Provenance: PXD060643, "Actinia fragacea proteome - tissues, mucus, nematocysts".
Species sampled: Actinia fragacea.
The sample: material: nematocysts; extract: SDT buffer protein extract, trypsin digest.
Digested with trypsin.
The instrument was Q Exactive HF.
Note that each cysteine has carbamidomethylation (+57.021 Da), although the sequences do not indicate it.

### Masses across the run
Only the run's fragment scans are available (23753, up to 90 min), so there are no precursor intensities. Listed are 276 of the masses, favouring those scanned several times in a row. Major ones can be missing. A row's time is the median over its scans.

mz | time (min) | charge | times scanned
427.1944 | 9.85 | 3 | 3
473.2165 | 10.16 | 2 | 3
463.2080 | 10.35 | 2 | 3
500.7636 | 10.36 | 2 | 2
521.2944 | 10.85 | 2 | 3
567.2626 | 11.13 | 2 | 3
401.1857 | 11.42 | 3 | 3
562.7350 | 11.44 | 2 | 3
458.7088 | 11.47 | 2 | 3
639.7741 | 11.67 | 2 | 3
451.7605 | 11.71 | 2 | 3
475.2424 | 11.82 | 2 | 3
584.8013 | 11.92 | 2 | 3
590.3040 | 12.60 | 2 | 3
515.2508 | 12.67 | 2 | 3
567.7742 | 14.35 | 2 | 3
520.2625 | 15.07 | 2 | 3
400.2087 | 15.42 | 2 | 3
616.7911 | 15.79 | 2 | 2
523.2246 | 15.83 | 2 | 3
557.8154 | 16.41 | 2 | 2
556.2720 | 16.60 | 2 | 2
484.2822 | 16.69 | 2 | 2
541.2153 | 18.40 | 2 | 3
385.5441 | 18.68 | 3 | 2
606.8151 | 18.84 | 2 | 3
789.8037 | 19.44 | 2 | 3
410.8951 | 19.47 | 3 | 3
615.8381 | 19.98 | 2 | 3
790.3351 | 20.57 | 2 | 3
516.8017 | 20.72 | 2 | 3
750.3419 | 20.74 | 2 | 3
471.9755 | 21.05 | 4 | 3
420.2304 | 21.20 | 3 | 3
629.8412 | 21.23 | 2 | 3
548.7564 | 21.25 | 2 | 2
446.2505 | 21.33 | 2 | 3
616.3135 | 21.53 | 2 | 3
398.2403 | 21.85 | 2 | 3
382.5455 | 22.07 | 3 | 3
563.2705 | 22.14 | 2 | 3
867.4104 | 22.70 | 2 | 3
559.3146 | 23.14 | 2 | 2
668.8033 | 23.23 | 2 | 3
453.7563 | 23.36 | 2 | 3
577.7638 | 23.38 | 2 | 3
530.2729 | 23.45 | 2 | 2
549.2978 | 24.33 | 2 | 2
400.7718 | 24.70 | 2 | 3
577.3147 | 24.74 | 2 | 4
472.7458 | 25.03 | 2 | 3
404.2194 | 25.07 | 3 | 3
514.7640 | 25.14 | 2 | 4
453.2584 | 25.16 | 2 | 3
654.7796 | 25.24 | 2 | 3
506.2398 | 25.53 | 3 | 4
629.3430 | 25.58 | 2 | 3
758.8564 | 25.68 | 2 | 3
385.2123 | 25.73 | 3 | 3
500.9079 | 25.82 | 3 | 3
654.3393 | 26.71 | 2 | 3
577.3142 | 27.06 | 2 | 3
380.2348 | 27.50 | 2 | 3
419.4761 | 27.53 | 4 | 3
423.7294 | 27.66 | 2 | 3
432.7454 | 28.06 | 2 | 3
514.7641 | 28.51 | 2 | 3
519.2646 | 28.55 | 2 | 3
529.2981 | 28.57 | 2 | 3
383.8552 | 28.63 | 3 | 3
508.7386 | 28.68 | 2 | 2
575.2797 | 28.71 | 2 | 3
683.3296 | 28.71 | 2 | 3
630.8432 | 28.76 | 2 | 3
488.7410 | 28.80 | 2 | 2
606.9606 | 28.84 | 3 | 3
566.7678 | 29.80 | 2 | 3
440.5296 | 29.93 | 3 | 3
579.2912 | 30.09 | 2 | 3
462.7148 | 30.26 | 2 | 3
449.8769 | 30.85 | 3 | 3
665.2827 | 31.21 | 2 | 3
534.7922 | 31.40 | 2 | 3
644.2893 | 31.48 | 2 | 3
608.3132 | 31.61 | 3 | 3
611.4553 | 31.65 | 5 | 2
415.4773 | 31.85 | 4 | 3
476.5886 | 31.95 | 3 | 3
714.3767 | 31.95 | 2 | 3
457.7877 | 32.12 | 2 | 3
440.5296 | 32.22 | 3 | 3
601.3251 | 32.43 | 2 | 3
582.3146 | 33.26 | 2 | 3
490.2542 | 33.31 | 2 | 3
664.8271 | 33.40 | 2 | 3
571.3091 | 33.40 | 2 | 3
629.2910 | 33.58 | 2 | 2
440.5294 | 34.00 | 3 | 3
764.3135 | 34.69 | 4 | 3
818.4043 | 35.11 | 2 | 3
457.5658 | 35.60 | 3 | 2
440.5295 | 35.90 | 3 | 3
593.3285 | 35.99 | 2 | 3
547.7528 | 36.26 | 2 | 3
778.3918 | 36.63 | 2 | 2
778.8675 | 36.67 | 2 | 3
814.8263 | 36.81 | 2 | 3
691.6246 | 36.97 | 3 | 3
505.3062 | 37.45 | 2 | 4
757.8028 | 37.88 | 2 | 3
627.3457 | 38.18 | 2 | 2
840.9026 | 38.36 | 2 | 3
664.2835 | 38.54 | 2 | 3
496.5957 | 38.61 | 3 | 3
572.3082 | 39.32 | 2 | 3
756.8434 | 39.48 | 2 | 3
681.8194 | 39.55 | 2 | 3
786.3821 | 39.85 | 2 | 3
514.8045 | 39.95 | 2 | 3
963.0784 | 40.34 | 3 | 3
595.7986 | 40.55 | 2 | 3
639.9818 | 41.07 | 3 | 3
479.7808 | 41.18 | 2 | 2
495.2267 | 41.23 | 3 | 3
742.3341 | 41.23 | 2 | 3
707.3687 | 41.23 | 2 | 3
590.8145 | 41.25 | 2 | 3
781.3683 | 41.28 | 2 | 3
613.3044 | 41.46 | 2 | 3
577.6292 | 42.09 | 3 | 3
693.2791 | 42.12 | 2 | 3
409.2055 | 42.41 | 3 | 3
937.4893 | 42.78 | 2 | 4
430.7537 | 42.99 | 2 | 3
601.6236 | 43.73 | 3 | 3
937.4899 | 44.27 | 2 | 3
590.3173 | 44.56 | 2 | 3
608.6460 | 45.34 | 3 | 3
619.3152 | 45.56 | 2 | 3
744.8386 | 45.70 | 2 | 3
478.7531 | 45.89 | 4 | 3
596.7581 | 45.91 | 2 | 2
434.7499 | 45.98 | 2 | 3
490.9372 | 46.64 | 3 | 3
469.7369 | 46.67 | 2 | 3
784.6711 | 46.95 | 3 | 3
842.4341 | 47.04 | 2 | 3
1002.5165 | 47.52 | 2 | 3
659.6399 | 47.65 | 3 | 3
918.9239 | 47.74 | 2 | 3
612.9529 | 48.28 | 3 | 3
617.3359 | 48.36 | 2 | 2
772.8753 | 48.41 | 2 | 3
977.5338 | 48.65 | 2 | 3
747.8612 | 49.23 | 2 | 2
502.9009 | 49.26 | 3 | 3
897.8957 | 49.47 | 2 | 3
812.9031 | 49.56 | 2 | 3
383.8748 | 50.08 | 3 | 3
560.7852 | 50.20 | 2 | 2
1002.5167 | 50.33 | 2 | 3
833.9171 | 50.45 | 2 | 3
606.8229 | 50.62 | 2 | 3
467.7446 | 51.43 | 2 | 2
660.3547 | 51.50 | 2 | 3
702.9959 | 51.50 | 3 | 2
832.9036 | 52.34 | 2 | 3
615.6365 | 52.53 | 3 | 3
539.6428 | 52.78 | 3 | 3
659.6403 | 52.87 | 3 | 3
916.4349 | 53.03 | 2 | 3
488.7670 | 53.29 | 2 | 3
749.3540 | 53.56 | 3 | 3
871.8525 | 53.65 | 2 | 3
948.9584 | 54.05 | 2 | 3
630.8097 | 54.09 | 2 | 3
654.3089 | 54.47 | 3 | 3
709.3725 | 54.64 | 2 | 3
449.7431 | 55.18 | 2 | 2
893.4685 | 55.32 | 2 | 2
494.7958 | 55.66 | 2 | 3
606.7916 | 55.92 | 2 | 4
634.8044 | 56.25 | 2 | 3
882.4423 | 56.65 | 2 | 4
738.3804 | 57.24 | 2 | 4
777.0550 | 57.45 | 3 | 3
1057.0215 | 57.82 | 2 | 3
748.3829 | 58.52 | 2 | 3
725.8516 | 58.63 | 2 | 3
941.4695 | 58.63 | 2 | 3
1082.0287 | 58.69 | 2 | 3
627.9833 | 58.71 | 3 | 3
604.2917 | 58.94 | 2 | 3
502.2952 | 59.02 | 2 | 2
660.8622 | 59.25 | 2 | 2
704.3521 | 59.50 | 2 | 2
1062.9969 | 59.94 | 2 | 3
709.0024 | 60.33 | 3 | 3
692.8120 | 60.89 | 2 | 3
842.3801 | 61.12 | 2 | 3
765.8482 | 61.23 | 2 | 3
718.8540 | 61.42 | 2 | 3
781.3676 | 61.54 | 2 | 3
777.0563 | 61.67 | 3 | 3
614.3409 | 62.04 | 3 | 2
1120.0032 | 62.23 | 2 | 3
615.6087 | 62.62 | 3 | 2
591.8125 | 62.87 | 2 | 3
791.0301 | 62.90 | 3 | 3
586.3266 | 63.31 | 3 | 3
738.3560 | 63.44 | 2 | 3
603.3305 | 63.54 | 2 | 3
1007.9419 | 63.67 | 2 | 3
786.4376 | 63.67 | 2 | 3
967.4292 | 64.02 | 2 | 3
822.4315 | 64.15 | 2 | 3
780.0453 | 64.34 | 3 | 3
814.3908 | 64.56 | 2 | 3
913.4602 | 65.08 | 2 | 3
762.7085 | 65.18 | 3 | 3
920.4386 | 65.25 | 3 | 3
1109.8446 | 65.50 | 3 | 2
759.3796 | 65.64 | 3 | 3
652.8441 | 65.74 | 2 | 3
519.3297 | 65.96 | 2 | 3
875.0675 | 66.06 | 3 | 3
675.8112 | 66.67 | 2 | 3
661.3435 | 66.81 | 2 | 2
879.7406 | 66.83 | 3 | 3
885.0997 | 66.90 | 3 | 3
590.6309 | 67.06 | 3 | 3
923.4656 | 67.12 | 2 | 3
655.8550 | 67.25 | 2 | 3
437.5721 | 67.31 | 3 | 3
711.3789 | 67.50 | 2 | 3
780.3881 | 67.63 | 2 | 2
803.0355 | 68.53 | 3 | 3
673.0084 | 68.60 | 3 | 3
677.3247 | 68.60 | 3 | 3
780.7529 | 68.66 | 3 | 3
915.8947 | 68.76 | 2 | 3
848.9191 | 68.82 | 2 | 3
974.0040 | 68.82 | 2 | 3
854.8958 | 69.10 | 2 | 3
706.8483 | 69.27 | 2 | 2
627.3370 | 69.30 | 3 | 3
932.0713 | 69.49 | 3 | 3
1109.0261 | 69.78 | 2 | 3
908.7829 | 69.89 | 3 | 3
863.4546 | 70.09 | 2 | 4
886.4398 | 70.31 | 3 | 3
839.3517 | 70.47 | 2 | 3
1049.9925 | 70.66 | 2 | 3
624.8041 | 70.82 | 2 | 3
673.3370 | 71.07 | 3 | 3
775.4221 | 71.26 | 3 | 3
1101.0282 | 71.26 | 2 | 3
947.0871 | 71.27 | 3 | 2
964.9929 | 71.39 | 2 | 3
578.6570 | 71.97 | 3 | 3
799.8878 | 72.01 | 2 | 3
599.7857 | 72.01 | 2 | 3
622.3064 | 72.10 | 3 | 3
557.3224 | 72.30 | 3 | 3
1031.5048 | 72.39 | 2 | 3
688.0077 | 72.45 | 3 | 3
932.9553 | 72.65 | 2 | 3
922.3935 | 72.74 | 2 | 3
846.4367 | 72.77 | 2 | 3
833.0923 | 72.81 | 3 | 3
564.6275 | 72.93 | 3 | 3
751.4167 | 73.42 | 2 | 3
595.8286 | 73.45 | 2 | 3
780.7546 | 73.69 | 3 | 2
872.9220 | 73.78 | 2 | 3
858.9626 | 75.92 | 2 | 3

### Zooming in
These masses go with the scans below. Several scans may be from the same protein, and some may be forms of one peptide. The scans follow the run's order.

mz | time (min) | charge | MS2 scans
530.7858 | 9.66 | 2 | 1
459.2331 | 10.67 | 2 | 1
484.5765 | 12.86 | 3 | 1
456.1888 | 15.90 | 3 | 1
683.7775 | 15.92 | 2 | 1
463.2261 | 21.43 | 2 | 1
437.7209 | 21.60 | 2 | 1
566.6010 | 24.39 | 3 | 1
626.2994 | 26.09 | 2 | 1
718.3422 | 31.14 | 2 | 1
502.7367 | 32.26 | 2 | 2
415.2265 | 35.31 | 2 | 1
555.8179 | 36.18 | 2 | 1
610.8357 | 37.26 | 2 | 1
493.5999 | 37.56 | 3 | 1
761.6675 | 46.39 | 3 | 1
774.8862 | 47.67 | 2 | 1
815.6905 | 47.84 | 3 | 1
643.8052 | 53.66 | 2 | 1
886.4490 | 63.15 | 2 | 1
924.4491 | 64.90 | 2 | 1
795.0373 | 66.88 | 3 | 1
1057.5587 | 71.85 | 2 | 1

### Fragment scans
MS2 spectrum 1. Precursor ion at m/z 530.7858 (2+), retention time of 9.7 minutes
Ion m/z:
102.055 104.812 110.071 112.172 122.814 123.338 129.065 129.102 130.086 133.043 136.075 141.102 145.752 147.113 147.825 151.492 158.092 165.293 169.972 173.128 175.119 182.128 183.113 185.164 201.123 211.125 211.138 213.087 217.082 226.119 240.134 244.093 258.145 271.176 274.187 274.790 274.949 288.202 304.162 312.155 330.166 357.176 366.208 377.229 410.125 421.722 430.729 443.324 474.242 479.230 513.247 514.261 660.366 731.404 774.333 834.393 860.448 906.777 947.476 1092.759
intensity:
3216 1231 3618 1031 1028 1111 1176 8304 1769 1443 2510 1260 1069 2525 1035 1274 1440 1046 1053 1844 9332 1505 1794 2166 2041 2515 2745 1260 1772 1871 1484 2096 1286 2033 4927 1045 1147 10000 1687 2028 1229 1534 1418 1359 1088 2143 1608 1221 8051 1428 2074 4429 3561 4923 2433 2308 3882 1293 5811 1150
What each peak is:
175.119  y1 +R
274.187  y2 +V
660.366  y5 +EKE
731.404  y6 +A
366.208  y6++
860.448  y7 +E
430.729  y7++
947.476  y8 +S
474.242  y8++
201.123  b2 +LS
330.166  b3 +E
158.092  y1-NH3
421.722  y7-H2O++
183.113  b2-H2O
312.155  b3-H2O
173.128  a2
102.055  imm. E
Rank 1: LSEAEKEVR
Confidence: near certain
Lower-ranked matches: nothing close

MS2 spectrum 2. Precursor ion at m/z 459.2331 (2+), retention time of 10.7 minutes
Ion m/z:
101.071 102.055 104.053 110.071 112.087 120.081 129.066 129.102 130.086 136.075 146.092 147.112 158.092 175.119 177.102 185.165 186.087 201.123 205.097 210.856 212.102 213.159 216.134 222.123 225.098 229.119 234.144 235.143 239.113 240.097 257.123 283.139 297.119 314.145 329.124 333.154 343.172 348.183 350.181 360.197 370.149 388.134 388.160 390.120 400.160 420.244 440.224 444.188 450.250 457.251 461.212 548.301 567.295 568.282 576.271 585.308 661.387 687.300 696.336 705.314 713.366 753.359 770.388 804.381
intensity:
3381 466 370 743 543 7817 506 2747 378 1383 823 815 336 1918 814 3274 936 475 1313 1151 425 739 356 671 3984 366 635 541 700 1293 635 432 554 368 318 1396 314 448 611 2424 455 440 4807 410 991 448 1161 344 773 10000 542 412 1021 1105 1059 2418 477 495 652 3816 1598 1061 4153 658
What each peak is:
175.119  y1 +R
360.197  y3 +GQ
457.251  y4 +P
585.308  y5 +Q
713.366  y6 +Q
770.388  y7 +G
205.097  b2 +FG
333.154  b3 +Q
461.212  b4 +Q
158.092  y1-NH3
343.172  y3-NH3
440.224  y4-NH3
568.282  y5-NH3
696.336  y6-NH3
753.359  y7-NH3
444.188  b4-NH3
177.102  a2
186.087  internal GQ
257.123  internal QQ
283.139  internal QPG
314.145  internal GQQ
101.071  imm. Q
112.087  imm. R-NH3
120.081  imm. F
Rank 1: FGQQPGQR
Confidence: near certain
Lower-ranked matches: nothing close

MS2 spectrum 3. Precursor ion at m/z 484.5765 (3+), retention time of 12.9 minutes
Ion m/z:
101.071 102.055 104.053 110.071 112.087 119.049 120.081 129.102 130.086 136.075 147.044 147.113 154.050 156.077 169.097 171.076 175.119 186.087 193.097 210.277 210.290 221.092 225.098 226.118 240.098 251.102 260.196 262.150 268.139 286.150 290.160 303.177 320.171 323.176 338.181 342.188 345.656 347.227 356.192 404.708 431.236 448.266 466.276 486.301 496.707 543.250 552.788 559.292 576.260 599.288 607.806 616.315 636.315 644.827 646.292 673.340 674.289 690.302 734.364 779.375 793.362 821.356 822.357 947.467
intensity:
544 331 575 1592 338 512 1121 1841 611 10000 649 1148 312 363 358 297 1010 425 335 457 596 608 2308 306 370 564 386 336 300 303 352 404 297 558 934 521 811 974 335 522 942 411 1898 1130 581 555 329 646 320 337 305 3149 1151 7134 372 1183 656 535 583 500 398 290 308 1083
What each peak is: nothing assigned
Rank 1: none found

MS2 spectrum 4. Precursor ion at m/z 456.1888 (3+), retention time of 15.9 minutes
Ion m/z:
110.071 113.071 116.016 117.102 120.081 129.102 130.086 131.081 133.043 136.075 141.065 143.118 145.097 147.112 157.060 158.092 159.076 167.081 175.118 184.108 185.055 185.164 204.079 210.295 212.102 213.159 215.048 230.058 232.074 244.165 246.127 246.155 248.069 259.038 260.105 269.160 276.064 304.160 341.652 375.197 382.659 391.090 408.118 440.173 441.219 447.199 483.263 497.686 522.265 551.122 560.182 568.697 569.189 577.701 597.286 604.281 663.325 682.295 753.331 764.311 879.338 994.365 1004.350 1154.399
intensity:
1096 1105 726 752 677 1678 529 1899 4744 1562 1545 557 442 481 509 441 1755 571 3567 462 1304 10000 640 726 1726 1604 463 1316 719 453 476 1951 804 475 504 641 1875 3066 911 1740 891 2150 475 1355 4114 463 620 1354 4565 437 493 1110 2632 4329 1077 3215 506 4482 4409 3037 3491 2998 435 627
What each peak is:
175.118  y1 +R
304.160  y2 +E
441.219  y3 +H
604.281  y4 +Y
764.311  y5 +C
382.659  y5++
879.338  y6 +D
440.173  y6++
994.365  y7 +D
497.686  y7++
1154.399  y8 +C
577.701  y8++
213.159  b2 +LV
158.092  y1-NH3
568.697  y8-H2O++
569.189  y8-NH3++
185.164  a2
248.069  internal CD-CO
260.105  internal VC
276.064  internal CD
391.090  internal CDD
551.122  internal CDDC
110.071  imm. H
133.043  imm. C(cam)
136.075  imm. Y
Rank 1: LVCDDCYHER
Confidence: near certain
Lower-ranked matches: nothing close

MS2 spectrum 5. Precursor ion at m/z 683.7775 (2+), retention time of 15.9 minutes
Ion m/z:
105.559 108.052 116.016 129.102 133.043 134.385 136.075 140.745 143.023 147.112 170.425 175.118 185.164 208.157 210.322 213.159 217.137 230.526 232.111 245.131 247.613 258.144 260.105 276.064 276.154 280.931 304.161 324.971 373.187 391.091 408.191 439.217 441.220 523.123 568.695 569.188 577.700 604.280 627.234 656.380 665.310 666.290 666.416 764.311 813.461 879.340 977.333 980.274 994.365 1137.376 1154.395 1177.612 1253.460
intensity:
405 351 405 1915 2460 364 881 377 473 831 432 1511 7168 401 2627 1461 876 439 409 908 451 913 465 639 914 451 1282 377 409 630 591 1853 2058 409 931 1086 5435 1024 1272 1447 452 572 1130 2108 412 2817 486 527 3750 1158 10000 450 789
Same neutral mass as scan 4, in a different charge state and at about the same time. Recurring here: that scan's y2, y3, y4, y5, y6, y7, y8 and y8++.
What each peak is:
175.118  y1 +R
304.161  y2 +E
441.220  y3 +H
604.280  y4 +Y
764.311  y5 +C
879.340  y6 +D
994.365  y7 +D
1154.395  y8 +C
577.700  y8++
1253.460  y9 +V
627.234  y9++
213.159  b2 +LV
373.187  b3 +C
977.333  y7-NH3
1137.376  y8-NH3
568.695  y8-H2O++
569.188  y8-NH3++
185.164  a2
232.111  internal VC-CO
260.105  internal VC
276.064  internal CD
391.091  internal CDD
133.043  imm. C(cam)
136.075  imm. Y
Rank 1: LVCDDCYHER
Confidence: near certain
Lower-ranked matches: nothing close

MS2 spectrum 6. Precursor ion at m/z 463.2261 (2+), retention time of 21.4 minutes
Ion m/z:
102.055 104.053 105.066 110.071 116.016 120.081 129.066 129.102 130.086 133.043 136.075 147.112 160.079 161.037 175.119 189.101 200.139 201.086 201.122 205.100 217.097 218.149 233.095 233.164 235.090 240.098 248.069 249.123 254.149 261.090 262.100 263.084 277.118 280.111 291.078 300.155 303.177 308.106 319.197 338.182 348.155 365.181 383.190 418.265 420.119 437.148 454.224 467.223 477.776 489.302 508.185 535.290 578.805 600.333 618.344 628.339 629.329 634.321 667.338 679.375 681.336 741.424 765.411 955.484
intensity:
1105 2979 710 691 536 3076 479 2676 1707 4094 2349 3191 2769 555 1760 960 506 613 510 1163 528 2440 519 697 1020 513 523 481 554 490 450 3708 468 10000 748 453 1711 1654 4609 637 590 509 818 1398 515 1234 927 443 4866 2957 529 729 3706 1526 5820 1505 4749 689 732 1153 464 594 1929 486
What each peak is:
147.112  y1 +K
218.149  y2 +A
319.197  y3 +T
418.265  y4 +V
489.302  y5 +A
618.344  y6 +E
765.411  y7 +F
308.106  b2 +CF
437.148  b3 +E
508.185  b4 +A
129.102  y1-H2O
130.086  y1-NH3
200.139  y2-H2O
201.122  y2-NH3
600.333  y6-H2O
133.043  a1
280.111  a2
454.224  parent-H2O++
201.086  internal EA
249.123  internal FE-CO
277.118  internal FE
300.155  internal EAV
348.155  internal FEA
102.055  imm. E
120.081  imm. F
Rank 1: CFEAVTAK
Confidence: near certain
Lower-ranked matches: nothing close

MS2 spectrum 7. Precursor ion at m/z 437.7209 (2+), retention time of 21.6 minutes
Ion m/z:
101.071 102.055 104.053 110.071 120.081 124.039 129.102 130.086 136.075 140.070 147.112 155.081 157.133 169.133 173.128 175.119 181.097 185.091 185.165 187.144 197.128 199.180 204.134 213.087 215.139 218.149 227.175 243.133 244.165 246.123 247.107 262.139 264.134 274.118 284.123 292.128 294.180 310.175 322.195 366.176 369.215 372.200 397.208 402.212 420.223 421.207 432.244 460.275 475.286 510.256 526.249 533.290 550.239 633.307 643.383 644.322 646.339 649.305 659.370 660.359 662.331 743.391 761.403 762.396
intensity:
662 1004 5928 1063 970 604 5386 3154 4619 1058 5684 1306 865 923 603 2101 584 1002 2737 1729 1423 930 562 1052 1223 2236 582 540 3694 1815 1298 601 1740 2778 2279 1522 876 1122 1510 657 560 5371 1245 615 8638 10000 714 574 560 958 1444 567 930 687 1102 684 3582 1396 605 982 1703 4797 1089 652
What each peak is:
147.112  y1 +K
218.149  y2 +A
460.275  y4 +LE
646.339  y6 +GE
743.391  y7 +P
372.200  y7++
129.102  y1-H2O
130.086  y1-NH3
284.123  internal PGE
397.208  internal PGEL
526.249  internal PGELE
102.055  imm. E
104.053  imm. M
Rank 1: MPGELEAK
Confidence: very likely
Lower-ranked matches: nothing close

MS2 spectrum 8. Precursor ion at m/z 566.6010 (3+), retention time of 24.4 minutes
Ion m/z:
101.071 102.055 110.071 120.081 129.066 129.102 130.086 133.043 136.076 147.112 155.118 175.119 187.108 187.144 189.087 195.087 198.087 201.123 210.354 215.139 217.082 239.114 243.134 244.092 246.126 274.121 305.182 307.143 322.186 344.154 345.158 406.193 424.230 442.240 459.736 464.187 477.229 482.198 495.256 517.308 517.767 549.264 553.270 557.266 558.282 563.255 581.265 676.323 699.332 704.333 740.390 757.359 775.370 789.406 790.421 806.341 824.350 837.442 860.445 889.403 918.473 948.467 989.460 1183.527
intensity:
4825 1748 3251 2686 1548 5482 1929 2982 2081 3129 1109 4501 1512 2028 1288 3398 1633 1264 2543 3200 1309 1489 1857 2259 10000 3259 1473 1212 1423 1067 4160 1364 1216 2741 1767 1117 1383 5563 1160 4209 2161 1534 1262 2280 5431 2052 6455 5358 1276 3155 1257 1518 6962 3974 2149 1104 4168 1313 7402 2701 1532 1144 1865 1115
What each peak is:
147.112  y1 +K
305.182  y3 +TG
442.240  y4 +H
557.266  y5 +D
704.333  y6 +F
775.370  y7 +A
989.460  y9 +DV
195.087  b2 +GH
482.198  b5 +TDA
581.265  b6 +V
824.350  b8 +QD
129.102  y1-H2O
130.086  y1-NH3
187.108  y2-NH3
424.230  y4-H2O
344.154  y6-NH3++
757.359  y7-H2O
464.187  b5-H2O
563.255  b6-H2O
806.341  b8-H2O
553.270  a6
101.071  imm. Q
110.071  imm. H
120.081  imm. F
Rank 1: GHTDAVQDVAFDHTGK
Confidence: near certain
Lower-ranked matches: nothing close

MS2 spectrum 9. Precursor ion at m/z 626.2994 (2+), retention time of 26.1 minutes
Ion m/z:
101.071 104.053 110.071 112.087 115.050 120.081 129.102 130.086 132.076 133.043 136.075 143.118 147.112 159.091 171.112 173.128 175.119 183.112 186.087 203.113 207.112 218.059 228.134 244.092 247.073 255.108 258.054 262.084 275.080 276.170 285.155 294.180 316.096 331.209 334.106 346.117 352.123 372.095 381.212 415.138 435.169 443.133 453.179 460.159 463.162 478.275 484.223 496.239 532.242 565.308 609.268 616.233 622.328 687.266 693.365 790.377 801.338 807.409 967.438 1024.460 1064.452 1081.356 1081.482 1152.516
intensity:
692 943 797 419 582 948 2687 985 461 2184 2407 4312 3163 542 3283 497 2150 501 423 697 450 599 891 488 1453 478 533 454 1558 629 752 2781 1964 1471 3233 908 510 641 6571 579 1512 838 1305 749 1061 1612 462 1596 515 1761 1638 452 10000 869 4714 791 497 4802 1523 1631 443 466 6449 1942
What each peak is:
175.119  y1 +R
331.209  y3 +GV
478.275  y4 +F
565.308  y5 +S
622.328  y6 +G
693.365  y7 +A
807.409  y8 +N
967.438  y9 +C
484.223  y9++
1024.460  y10 +G
1081.482  y11 +G
1152.516  y12 +A
171.112  b2 +VA
228.134  b3 +G
285.155  b4 +G
790.377  y8-NH3
1064.452  y11-NH3
532.242  y11-H2O++
143.118  a2
115.050  internal GG
186.087  internal NA
218.059  internal GC
275.080  internal CN
346.117  internal CNA
112.087  imm. R-NH3
120.081  imm. F
133.043  imm. C(cam)
Rank 1: VAGGCNAGSFGVR
Confidence: near certain
Lower-ranked matches: nothing close

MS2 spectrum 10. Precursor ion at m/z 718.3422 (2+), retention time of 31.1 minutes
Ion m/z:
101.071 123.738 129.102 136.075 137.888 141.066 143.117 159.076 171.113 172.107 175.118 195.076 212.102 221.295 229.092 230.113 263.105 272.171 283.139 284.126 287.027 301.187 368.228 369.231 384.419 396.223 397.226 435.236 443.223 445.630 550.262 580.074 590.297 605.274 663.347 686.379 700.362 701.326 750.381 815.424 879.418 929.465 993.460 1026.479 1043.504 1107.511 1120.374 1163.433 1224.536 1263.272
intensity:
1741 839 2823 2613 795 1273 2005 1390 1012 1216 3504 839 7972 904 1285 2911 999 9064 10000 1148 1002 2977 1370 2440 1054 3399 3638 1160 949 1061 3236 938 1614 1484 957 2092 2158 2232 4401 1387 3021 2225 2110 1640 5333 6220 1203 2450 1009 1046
What each peak is:
175.118  y1 +R
435.236  y3 +IM(+15.99)
550.262  y4 +D
663.347  y5 +I
750.381  y6 +S
879.418  y7 +E
993.460  y8 +N
1107.511  y9 +N
159.076  b2 +GT
230.113  b3 +A
443.223  b5 +VN
686.379  y6-CH4SO
815.424  y7-CH4SO
929.465  y8-CH4SO
1043.504  y9-CH4SO
141.066  b2-H2O
212.102  b3-H2O
Rank 1: GTAVNNESIDIM(+15.99)R
Confidence: very likely
Lower-ranked matches: nothing close

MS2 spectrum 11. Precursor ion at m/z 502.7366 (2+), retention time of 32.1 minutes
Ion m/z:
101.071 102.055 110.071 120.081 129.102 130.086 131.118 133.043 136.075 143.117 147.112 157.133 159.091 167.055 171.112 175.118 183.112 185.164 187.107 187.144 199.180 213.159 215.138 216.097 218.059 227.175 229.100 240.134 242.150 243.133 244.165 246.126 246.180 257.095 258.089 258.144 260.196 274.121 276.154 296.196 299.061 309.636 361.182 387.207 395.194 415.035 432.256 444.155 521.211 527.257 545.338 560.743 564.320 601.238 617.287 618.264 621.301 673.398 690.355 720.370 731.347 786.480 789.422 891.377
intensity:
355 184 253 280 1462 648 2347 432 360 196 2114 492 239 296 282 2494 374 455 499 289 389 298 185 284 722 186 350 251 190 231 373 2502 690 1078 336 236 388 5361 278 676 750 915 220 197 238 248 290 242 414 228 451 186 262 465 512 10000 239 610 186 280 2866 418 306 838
What each peak is:
175.118  y1 +R
361.182  y3 +AD
521.211  y4 +C
618.264  y5 +P
309.636  y5++
731.347  y6 +I
891.377  y7 +C
274.121  b2 +LC
387.207  b3 +I
601.238  y5-NH3
246.126  a2
258.089  internal PC
444.155  internal PCAD
133.043  imm. C(cam)
Rank 1: LCIPCADR
Confidence: near certain
Lower-ranked matches: nothing close

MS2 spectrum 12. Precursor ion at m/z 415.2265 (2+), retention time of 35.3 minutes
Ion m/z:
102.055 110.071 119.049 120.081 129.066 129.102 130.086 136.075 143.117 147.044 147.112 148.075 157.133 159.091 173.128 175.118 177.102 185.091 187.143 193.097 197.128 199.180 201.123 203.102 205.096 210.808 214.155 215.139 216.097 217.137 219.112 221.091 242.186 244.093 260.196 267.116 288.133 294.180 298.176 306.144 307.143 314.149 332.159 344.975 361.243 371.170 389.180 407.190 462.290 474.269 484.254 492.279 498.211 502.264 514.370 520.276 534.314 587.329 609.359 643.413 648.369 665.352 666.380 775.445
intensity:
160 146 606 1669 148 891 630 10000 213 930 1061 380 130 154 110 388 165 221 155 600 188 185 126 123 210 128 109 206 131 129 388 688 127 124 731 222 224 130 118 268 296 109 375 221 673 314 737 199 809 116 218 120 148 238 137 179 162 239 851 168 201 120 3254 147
What each peak is:
147.112  y1 +K
260.196  y2 +L
361.243  y3 +T
462.290  y4 +T
609.359  y5 +F
666.380  y6 +G
221.091  b2 +YG
129.102  y1-H2O
130.086  y1-NH3
242.186  y2-H2O
648.369  y6-H2O
193.097  a2
177.102  internal GF-CO
185.091  internal TT-H2O
187.143  internal TL-CO
197.128  internal TL-H2O
203.102  internal TT
205.096  internal GF
215.139  internal TL
288.133  internal GFT-H2O
306.144  internal GFT
407.190  internal GFTT
120.081  imm. F
136.075  imm. Y
Rank 1: YGFTTLK
Confidence: near certain
Lower-ranked matches: nothing close

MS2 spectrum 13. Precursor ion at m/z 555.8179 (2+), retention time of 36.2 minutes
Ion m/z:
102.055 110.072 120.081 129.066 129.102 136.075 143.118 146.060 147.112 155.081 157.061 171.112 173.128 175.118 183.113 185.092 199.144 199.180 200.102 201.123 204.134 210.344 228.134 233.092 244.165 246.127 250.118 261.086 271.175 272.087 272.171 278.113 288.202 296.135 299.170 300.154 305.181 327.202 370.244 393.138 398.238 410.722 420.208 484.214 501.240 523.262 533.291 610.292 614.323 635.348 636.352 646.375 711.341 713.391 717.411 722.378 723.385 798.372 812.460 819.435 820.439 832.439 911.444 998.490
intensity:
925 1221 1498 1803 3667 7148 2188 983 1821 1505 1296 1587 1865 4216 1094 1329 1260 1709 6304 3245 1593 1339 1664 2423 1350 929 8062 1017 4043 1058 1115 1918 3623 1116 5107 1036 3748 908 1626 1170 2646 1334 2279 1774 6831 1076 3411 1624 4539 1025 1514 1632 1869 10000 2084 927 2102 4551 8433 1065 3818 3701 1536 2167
What each peak is:
175.118  y1 +R
501.240  y4 +PND
614.323  y5 +L
713.391  y6 +V
812.460  y7 +V
129.066  b2 +AG
200.102  b3 +A
299.170  b4 +V
398.238  b5 +V
484.214  y4-NH3
271.175  a4
370.244  a5
228.134  internal GAV
327.202  internal GAVV
Rank 1: AGAVVVLPNDR
Confidence: near certain
Lower-ranked matches: nothing close
Another precursor seems to contribute: ISISTSGGSFR (2+, m/z 556.29): b2 201.123, y5 523.262, y6 610.292, y7 711.341, y8 798.372, y10 998.490

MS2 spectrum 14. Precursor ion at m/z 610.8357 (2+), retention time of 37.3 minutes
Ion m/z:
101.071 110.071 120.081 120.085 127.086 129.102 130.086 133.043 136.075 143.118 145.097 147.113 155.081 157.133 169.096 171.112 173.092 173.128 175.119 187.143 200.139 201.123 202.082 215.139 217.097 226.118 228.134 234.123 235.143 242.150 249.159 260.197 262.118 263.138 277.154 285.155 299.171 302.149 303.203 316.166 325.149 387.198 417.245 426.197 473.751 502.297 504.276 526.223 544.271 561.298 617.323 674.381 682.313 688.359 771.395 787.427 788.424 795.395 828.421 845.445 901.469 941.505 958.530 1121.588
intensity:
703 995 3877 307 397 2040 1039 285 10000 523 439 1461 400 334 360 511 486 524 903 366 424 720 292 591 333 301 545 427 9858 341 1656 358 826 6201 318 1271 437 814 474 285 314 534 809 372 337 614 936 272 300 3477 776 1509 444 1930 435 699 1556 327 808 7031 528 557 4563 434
What each peak is:
147.113  y1 +K
303.203  y3 +GV
417.245  y4 +N
504.276  y5 +S
561.298  y6 +G
674.381  y7 +L
788.424  y8 +N
845.445  y9 +G
958.530  y10 +I
1121.588  y11 +Y
263.138  b2 +VY
129.102  y1-H2O
130.086  y1-NH3
544.271  y6-NH3
771.395  y8-NH3
828.421  y9-NH3
941.505  y10-NH3
235.143  a2
143.118  internal IG-CO
171.112  internal IG
200.139  internal NL-CO
202.082  internal SN
228.134  internal NL
249.159  internal YI-CO
277.154  internal YI
285.155  internal IGN
136.075  imm. Y
Rank 1: VYIGNLGSNGVK
Confidence: near certain
Lower-ranked matches: nothing close

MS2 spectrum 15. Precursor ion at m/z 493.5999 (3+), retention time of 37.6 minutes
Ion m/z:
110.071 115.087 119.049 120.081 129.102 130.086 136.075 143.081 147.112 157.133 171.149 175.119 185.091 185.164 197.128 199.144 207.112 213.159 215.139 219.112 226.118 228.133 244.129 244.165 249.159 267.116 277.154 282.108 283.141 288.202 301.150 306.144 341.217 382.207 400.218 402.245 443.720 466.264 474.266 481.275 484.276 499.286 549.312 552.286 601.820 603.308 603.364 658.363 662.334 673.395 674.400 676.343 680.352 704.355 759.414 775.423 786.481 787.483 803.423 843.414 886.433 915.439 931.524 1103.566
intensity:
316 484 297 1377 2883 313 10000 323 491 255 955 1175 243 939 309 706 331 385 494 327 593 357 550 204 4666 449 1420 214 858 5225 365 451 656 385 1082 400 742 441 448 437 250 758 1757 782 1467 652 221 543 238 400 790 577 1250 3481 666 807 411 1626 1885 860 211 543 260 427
What each peak is:
175.119  y1 +R
288.202  y2 +I
474.266  y4 +AD
603.308  y5 +E
704.355  y6 +T
803.423  y7 +V
931.524  y8 +K
466.264  y8++
1103.566  y10 +GD
552.286  y10++
601.820  y11++ +V
658.363  y12++ +L
277.154  b2 +YL
249.159  a2
185.164  internal LV-CO
213.159  internal LV
244.129  internal DK
301.150  internal GDK
400.218  internal VGDK
136.075  imm. Y
Rank 1: YLVGDKVTEADIR
Confidence: near certain
Lower-ranked matches: nothing close
Another precursor seems to contribute: AAYMFVQR (2+, m/z 493.25): b2 143.081, b3 306.144, y3 402.245, y4 549.312, y5 680.352, y6 843.414

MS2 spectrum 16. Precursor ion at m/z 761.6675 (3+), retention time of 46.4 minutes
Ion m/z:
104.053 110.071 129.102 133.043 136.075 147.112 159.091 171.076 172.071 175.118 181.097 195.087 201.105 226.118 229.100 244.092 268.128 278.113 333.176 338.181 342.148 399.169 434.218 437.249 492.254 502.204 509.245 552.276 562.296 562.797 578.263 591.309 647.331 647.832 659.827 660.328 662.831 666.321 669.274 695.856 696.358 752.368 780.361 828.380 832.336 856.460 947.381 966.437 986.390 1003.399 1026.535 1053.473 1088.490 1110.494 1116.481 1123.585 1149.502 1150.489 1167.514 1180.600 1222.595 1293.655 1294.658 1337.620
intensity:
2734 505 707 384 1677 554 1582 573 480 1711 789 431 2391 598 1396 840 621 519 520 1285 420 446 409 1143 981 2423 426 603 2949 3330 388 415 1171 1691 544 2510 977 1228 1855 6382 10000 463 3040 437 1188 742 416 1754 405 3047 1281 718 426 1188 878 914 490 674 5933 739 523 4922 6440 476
What each peak is:
175.118  y1 +R
338.181  y2 +Y
437.249  y3 +V
552.276  y4 +D
666.321  y5 +N
780.361  y6 +N
966.437  y7 +W
1053.473  y8 +S
1110.494  y9 +G
1167.514  y10 +G
1337.620  y12 +GL
195.087  b2 +HG
509.245  b6
669.274  b7 +C
832.336  b8 +Y
1003.399  b10 +NG
502.204  b10++
1116.481  b11 +L
268.128  y4-NH3++
1149.502  y10-H2O
1150.489  y10-NH3
434.218  b5-H2O
1088.490  a11
110.071  imm. H
133.043  imm. C(cam)
136.075  imm. Y
159.091  imm. W
Rank 1: HGVGTGCYNGLGGSWNNDVYR
Confidence: very likely
Lower-ranked matches: nothing close

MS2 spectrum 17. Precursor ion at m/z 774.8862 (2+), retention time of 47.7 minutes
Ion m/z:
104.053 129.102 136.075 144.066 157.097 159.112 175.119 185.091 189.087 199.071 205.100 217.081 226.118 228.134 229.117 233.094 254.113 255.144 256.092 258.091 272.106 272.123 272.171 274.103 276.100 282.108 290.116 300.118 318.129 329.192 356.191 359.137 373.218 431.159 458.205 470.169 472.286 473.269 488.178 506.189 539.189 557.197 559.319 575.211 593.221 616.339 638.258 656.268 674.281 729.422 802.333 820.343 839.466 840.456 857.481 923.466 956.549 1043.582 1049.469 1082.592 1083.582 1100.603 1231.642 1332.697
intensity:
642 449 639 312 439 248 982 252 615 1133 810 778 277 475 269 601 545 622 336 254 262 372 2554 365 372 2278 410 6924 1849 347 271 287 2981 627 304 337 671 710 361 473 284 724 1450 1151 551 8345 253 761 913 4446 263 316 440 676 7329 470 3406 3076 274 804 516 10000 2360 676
What each peak is:
175.119  y1 +R
272.171  y2 +P
373.218  y3 +T
472.286  y4 +V
559.319  y5 +S
616.339  y6 +G
729.422  y7 +I
857.481  y8 +Q
956.549  y9 +V
1043.582  y10 +S
1100.603  y11 +G
1231.642  y12 +M
1332.697  y13 +T
217.081  b2 +DT
318.129  b3 +T
506.189  b5 +MG
593.221  b6 +S
820.343  b8 +VQ
255.144  y2-NH3
356.191  y3-NH3
839.466  y8-H2O
840.456  y8-NH3
1082.592  y11-H2O
1083.582  y11-NH3
199.071  b2-H2O
300.118  b3-H2O
431.159  b4-H2O
488.178  b5-H2O
575.211  b6-H2O
674.281  b7-H2O
802.333  b8-H2O
189.087  a2
205.100  internal TM-CO
228.134  internal VQ
233.094  internal TM
258.091  internal MGS-H2O
272.106  internal TMG-H2O
276.100  internal MGS
290.116  internal TMG
104.053  imm. M
Rank 1: DTTMGSVQIGSVTPR
Confidence: near certain
Lower-ranked matches: nothing close

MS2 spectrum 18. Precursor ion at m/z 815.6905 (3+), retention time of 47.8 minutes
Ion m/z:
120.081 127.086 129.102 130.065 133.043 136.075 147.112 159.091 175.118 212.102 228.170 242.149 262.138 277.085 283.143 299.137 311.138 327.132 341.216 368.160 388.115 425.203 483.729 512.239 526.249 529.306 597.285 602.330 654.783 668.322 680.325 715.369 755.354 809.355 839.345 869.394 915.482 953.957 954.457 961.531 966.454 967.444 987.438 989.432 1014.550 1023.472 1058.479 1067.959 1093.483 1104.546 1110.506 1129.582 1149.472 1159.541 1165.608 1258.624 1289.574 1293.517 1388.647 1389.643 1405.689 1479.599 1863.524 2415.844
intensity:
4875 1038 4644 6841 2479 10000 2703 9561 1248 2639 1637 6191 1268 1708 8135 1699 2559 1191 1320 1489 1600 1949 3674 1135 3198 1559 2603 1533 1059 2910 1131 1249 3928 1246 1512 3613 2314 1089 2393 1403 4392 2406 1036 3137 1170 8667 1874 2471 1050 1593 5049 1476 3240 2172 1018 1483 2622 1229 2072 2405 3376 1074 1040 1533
What each peak is:
147.112  y1 +K
262.138  y2 +D
425.203  y3 +Y
526.249  y4 +T
597.285  y5 +A
668.322  y6 +A
755.354  y7 +S
869.394  y8 +N
966.454  y9 +P
483.729  y9++
1023.472  y10 +G
512.239  y10++
1110.506  y11 +S
1067.959  y20++
311.138  b2 +YF
368.160  b3 +G
989.432  b9
1149.472  b10 +C
1479.599  b13 +WSG
129.102  y1-H2O
1093.483  y11-NH3
283.143  a2
212.102  internal PN
242.149  internal IQ
299.137  internal PNS
120.081  imm. F
133.043  imm. C(cam)
136.075  imm. Y
159.091  imm. W
Rank 1: YFGIQHGGECWSGPNSAATYDK
Confidence: near certain
Lower-ranked matches: nothing close

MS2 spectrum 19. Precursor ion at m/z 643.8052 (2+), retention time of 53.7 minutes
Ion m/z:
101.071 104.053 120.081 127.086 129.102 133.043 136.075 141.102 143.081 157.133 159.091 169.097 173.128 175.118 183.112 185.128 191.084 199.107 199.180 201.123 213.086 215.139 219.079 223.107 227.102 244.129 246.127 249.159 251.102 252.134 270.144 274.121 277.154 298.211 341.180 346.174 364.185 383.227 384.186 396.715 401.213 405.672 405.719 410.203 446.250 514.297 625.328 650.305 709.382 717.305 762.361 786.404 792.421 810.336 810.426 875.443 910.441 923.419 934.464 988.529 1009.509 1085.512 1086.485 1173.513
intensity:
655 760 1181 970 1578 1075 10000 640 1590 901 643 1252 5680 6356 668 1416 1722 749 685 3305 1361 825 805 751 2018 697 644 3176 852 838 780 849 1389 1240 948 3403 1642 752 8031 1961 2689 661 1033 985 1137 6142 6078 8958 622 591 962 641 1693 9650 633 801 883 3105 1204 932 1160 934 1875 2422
What each peak is:
175.118  y1 +R
650.305  y5
810.336  y6 +C
405.672  y6++
923.419  y7 +I
1086.485  y8 +Y
1173.513  y9 +S
201.123  b2 +IS
364.185  b3 +Y
183.112  b2-H2O
346.174  b3-H2O
173.128  a2
223.107  internal SY-CO
246.127  internal IC-CO
249.159  internal YI-CO
251.102  internal SY
274.121  internal IC
277.154  internal YI
120.081  imm. F
133.043  imm. C(cam)
136.075  imm. Y
Rank 1: ISYICPFACR
Confidence: near certain
Lower-ranked matches: nothing close

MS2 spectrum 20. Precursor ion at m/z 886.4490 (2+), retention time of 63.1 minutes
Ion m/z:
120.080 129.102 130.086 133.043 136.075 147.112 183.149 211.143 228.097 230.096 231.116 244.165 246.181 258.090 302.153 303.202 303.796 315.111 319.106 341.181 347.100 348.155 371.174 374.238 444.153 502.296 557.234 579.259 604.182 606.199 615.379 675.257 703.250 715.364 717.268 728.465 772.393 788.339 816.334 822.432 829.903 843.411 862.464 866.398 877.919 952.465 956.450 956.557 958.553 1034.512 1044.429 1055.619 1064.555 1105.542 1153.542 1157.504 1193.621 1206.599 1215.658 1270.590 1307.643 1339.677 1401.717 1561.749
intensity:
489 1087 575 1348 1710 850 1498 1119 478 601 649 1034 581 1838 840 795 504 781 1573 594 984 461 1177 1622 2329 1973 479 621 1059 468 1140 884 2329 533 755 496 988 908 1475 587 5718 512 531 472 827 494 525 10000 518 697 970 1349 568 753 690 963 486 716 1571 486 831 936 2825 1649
What each peak is:
147.112  y1 +K
246.181  y2 +V
303.202  y3 +G
374.238  y4 +A
502.296  y5 +Q
615.379  y6 +I
728.465  y7 +L
956.557  y9 +PM
1055.619  y10 +V
1215.658  y11 +C
1401.717  y13 +GE
1561.749  y14 +C
829.903  y15++ +P
211.143  b2 +IP
371.174  b3 +C
557.234  b5 +GE
717.268  b6 +C
816.334  b7 +V
1044.429  b9 +PM
1157.504  b10 +L
1270.590  b11 +I
129.102  y1-H2O
130.086  y1-NH3
183.149  a2
788.339  a7
230.096  internal PC-CO
258.090  internal PC
315.111  internal PCG
347.100  internal CGE
444.153  internal PCGE
604.182  internal PCGEC
703.250  internal PCGECV
133.043  imm. C(cam)
Rank 1: IPCGECVPMLIQAGVK
Confidence: near certain
Lower-ranked matches: nothing close

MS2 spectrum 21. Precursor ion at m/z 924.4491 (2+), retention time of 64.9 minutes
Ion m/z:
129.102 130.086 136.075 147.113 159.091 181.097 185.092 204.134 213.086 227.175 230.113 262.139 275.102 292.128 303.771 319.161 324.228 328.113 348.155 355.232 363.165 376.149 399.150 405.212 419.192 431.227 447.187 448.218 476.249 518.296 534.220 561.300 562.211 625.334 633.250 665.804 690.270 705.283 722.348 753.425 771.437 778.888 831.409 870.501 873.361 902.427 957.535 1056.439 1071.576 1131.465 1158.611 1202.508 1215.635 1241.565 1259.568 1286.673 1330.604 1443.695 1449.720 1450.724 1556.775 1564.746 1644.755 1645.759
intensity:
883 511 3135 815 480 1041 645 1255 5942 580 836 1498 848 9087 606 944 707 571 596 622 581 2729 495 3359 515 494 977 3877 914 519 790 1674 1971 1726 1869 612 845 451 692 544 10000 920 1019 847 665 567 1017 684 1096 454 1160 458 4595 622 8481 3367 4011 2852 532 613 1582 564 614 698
What each peak is: nothing assigned
Rank 1: unassigned

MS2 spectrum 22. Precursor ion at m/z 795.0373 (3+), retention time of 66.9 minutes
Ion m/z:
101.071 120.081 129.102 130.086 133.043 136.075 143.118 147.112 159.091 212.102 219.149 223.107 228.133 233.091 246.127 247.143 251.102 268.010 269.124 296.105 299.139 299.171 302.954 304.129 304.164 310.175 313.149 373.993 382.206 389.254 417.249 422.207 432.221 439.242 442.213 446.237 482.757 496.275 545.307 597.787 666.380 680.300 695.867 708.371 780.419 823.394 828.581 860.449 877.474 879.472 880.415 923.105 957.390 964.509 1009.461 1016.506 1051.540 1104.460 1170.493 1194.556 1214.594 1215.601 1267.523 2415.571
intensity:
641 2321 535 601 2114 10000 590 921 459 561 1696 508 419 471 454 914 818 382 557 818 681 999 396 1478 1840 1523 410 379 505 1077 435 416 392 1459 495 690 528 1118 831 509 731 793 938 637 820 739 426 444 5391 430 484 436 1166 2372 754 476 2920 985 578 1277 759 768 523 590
What each peak is:
147.112  y1 +K
310.175  y2 +Y
496.275  y4 +SV
666.380  y6 +GL
780.419  y7 +N
877.474  y8 +P
439.242  y8++
964.509  y9 +S
482.757  y9++
1051.540  y10 +S
1214.594  y11 +Y
247.143  b2 +VF
304.164  b3 +G
417.249  b4 +I
545.307  b5 +Q
708.371  b6 +Y
823.394  b7 +D
880.415  b8 +G
1009.461  b9 +E
129.102  y1-H2O
130.086  y1-NH3
382.206  y7-NH3++
860.449  y8-NH3
219.149  a2
389.254  a4
212.102  internal PN
223.107  internal YS-CO
233.091  internal YS-H2O
251.102  internal YS
269.124  internal PNG
299.171  internal GIQ
446.237  internal FGIQ
101.071  imm. Q
120.081  imm. F
133.043  imm. C(cam)
136.075  imm. Y
1215.601  y11 isotope
Rank 1: VFGIQYDGECYSSPNGLSVYK
Confidence: near certain
Lower-ranked matches: nothing close

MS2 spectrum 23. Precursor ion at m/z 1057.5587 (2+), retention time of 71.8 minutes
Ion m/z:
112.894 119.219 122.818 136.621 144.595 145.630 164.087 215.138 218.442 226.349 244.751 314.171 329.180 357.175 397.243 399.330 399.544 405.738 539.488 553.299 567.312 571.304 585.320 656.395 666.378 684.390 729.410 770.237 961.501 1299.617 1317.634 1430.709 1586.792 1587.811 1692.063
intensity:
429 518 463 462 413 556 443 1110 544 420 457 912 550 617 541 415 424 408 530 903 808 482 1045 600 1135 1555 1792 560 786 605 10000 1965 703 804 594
What each peak is:
729.410  y7
961.501  y9 +MT
1317.634  y13
1430.709  y14 +I
1586.792  y16 +GV
215.138  b2 +TL
585.320  b6
684.390  b7 +V
1299.617  y13-H2O
567.312  b6-H2O
666.378  b7-H2O
656.395  a7
314.171  internal LEA
357.175  internal EAGV
Rank 1: TLLEAGVIPGSDMTPEAALTK
Confidence: very likely
Lower-ranked matches: nothing close

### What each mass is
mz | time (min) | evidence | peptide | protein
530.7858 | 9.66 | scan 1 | LSEAEKEVR | Lissencephaly-1 homolog (A0A6P8HHR9)
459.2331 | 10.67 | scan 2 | FGQQPGQR | Extensin-like (A0A6P8HK62)
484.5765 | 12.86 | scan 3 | unknown | -
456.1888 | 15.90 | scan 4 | LVCDDCYHER | Four and a half LIM domains protein 2-like (A0A6P8IAU5)
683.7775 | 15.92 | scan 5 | LVCDDCYHER | Four and a half LIM domains protein 2-like (A0A6P8IAU5)
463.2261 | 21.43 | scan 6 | CFEAVTAK | Uncharacterized protein LOC116302554 (A0A6P8IME2)
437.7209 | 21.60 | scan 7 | MPGELEAK | Lissencephaly-1 homolog (A0A6P8HHR9)
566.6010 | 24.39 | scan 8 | GHTDAVQDVAFDHTGK | Lissencephaly-1 homolog (A0A6P8HHR9)
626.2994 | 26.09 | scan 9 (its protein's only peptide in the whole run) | VAGGCNAGSFGVR | Uncharacterized protein LOC116287769 isoform X1 (A0A6P8HCR1) (rests on one peptide)
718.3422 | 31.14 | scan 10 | GTAVNNESIDIM(+15.99)R | Uncharacterized protein LOC116295164 (A0A6P8I1K6)
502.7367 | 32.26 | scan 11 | LCIPCADR | Four and a half LIM domains protein 2-like (A0A6P8IAU5)
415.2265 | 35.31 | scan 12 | YGFTTLK | Tauropine dehydrogenase-like (A0A6P8I762)
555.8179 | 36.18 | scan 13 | AGAVVVLPNDR | dCMP deaminase (A0A6P8ITV8)
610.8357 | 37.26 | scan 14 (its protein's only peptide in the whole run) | VYIGNLGSNGVK | Serine/arginine-rich splicing factor 3-like (A0A6P8IYP0) (rests on one peptide)
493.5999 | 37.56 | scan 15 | YLVGDKVTEADIR | Uncharacterized protein LOC116295164 (A0A6P8I1K6)
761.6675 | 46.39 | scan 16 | HGVGTGCYNGLGGSWNNDVYR | Uncharacterized protein LOC116302554 (A0A6P8IME2)
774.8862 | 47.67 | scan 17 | DTTMGSVQIGSVTPR | Tauropine dehydrogenase-like (A0A6P8I762)
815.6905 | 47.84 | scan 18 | YFGIQHGGECWSGPNSAATYDK | Uncharacterized protein LOC116302554 (A0A6P8IME2)
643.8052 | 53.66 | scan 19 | ISYICPFACR | Uncharacterized protein LOC116295164 (A0A6P8I1K6)
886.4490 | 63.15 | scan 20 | IPCGECVPMLIQAGVK | dCMP deaminase (A0A6P8ITV8)
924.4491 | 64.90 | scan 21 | unknown | -
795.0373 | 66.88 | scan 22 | VFGIQYDGECYSSPNGLSVYK | Uncharacterized protein LOC116302554 (A0A6P8IME2)
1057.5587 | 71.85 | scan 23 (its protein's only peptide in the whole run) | TLLEAGVIPGSDMTPEAALTK | asparaginase (A0A6P8HV36) (rests on one peptide)

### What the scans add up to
- Scans 1, 7 and 8: 3 peptides of Lissencephaly-1 homolog (LOC116289357, A0A6P8HHR9, Actinia tenebrosa). These scans cover residues 37-44, 70-78 and 146-161 of its 409 residues.
- Scans 4, 5 and 11: 2 peptides of Four and a half LIM domains protein 2-like (LOC116299766, A0A6P8IAU5, Actinia tenebrosa). These scans cover residues 111-120 and 173-180 of its 180 residues.
- Scans 6, 16, 18 and 22: 4 peptides of Uncharacterized protein LOC116302554 (LOC116302554, A0A6P8IME2, Actinia tenebrosa). These scans cover residues 425-467, 514-534 and 591-598 of its 645 residues.
- Scans 10, 15 and 19: 3 peptides of Uncharacterized protein LOC116295164 (LOC116295164, A0A6P8I1K6, Actinia tenebrosa). These scans cover residues 28-37, 112-124 and 203-215 of its 300 residues.
- Scans 12 and 17: 2 peptides of Tauropine dehydrogenase-like (LOC116298753, A0A6P8I762, Actinia tenebrosa). These scans cover residues 168-182 and 394-400 of its 405 residues.
- Scans 13 and 20: 2 peptides of dCMP deaminase (LOC116304817, A0A6P8ITV8, Actinia tenebrosa). These scans cover residues 74-84 and 412-427 of its 462 residues.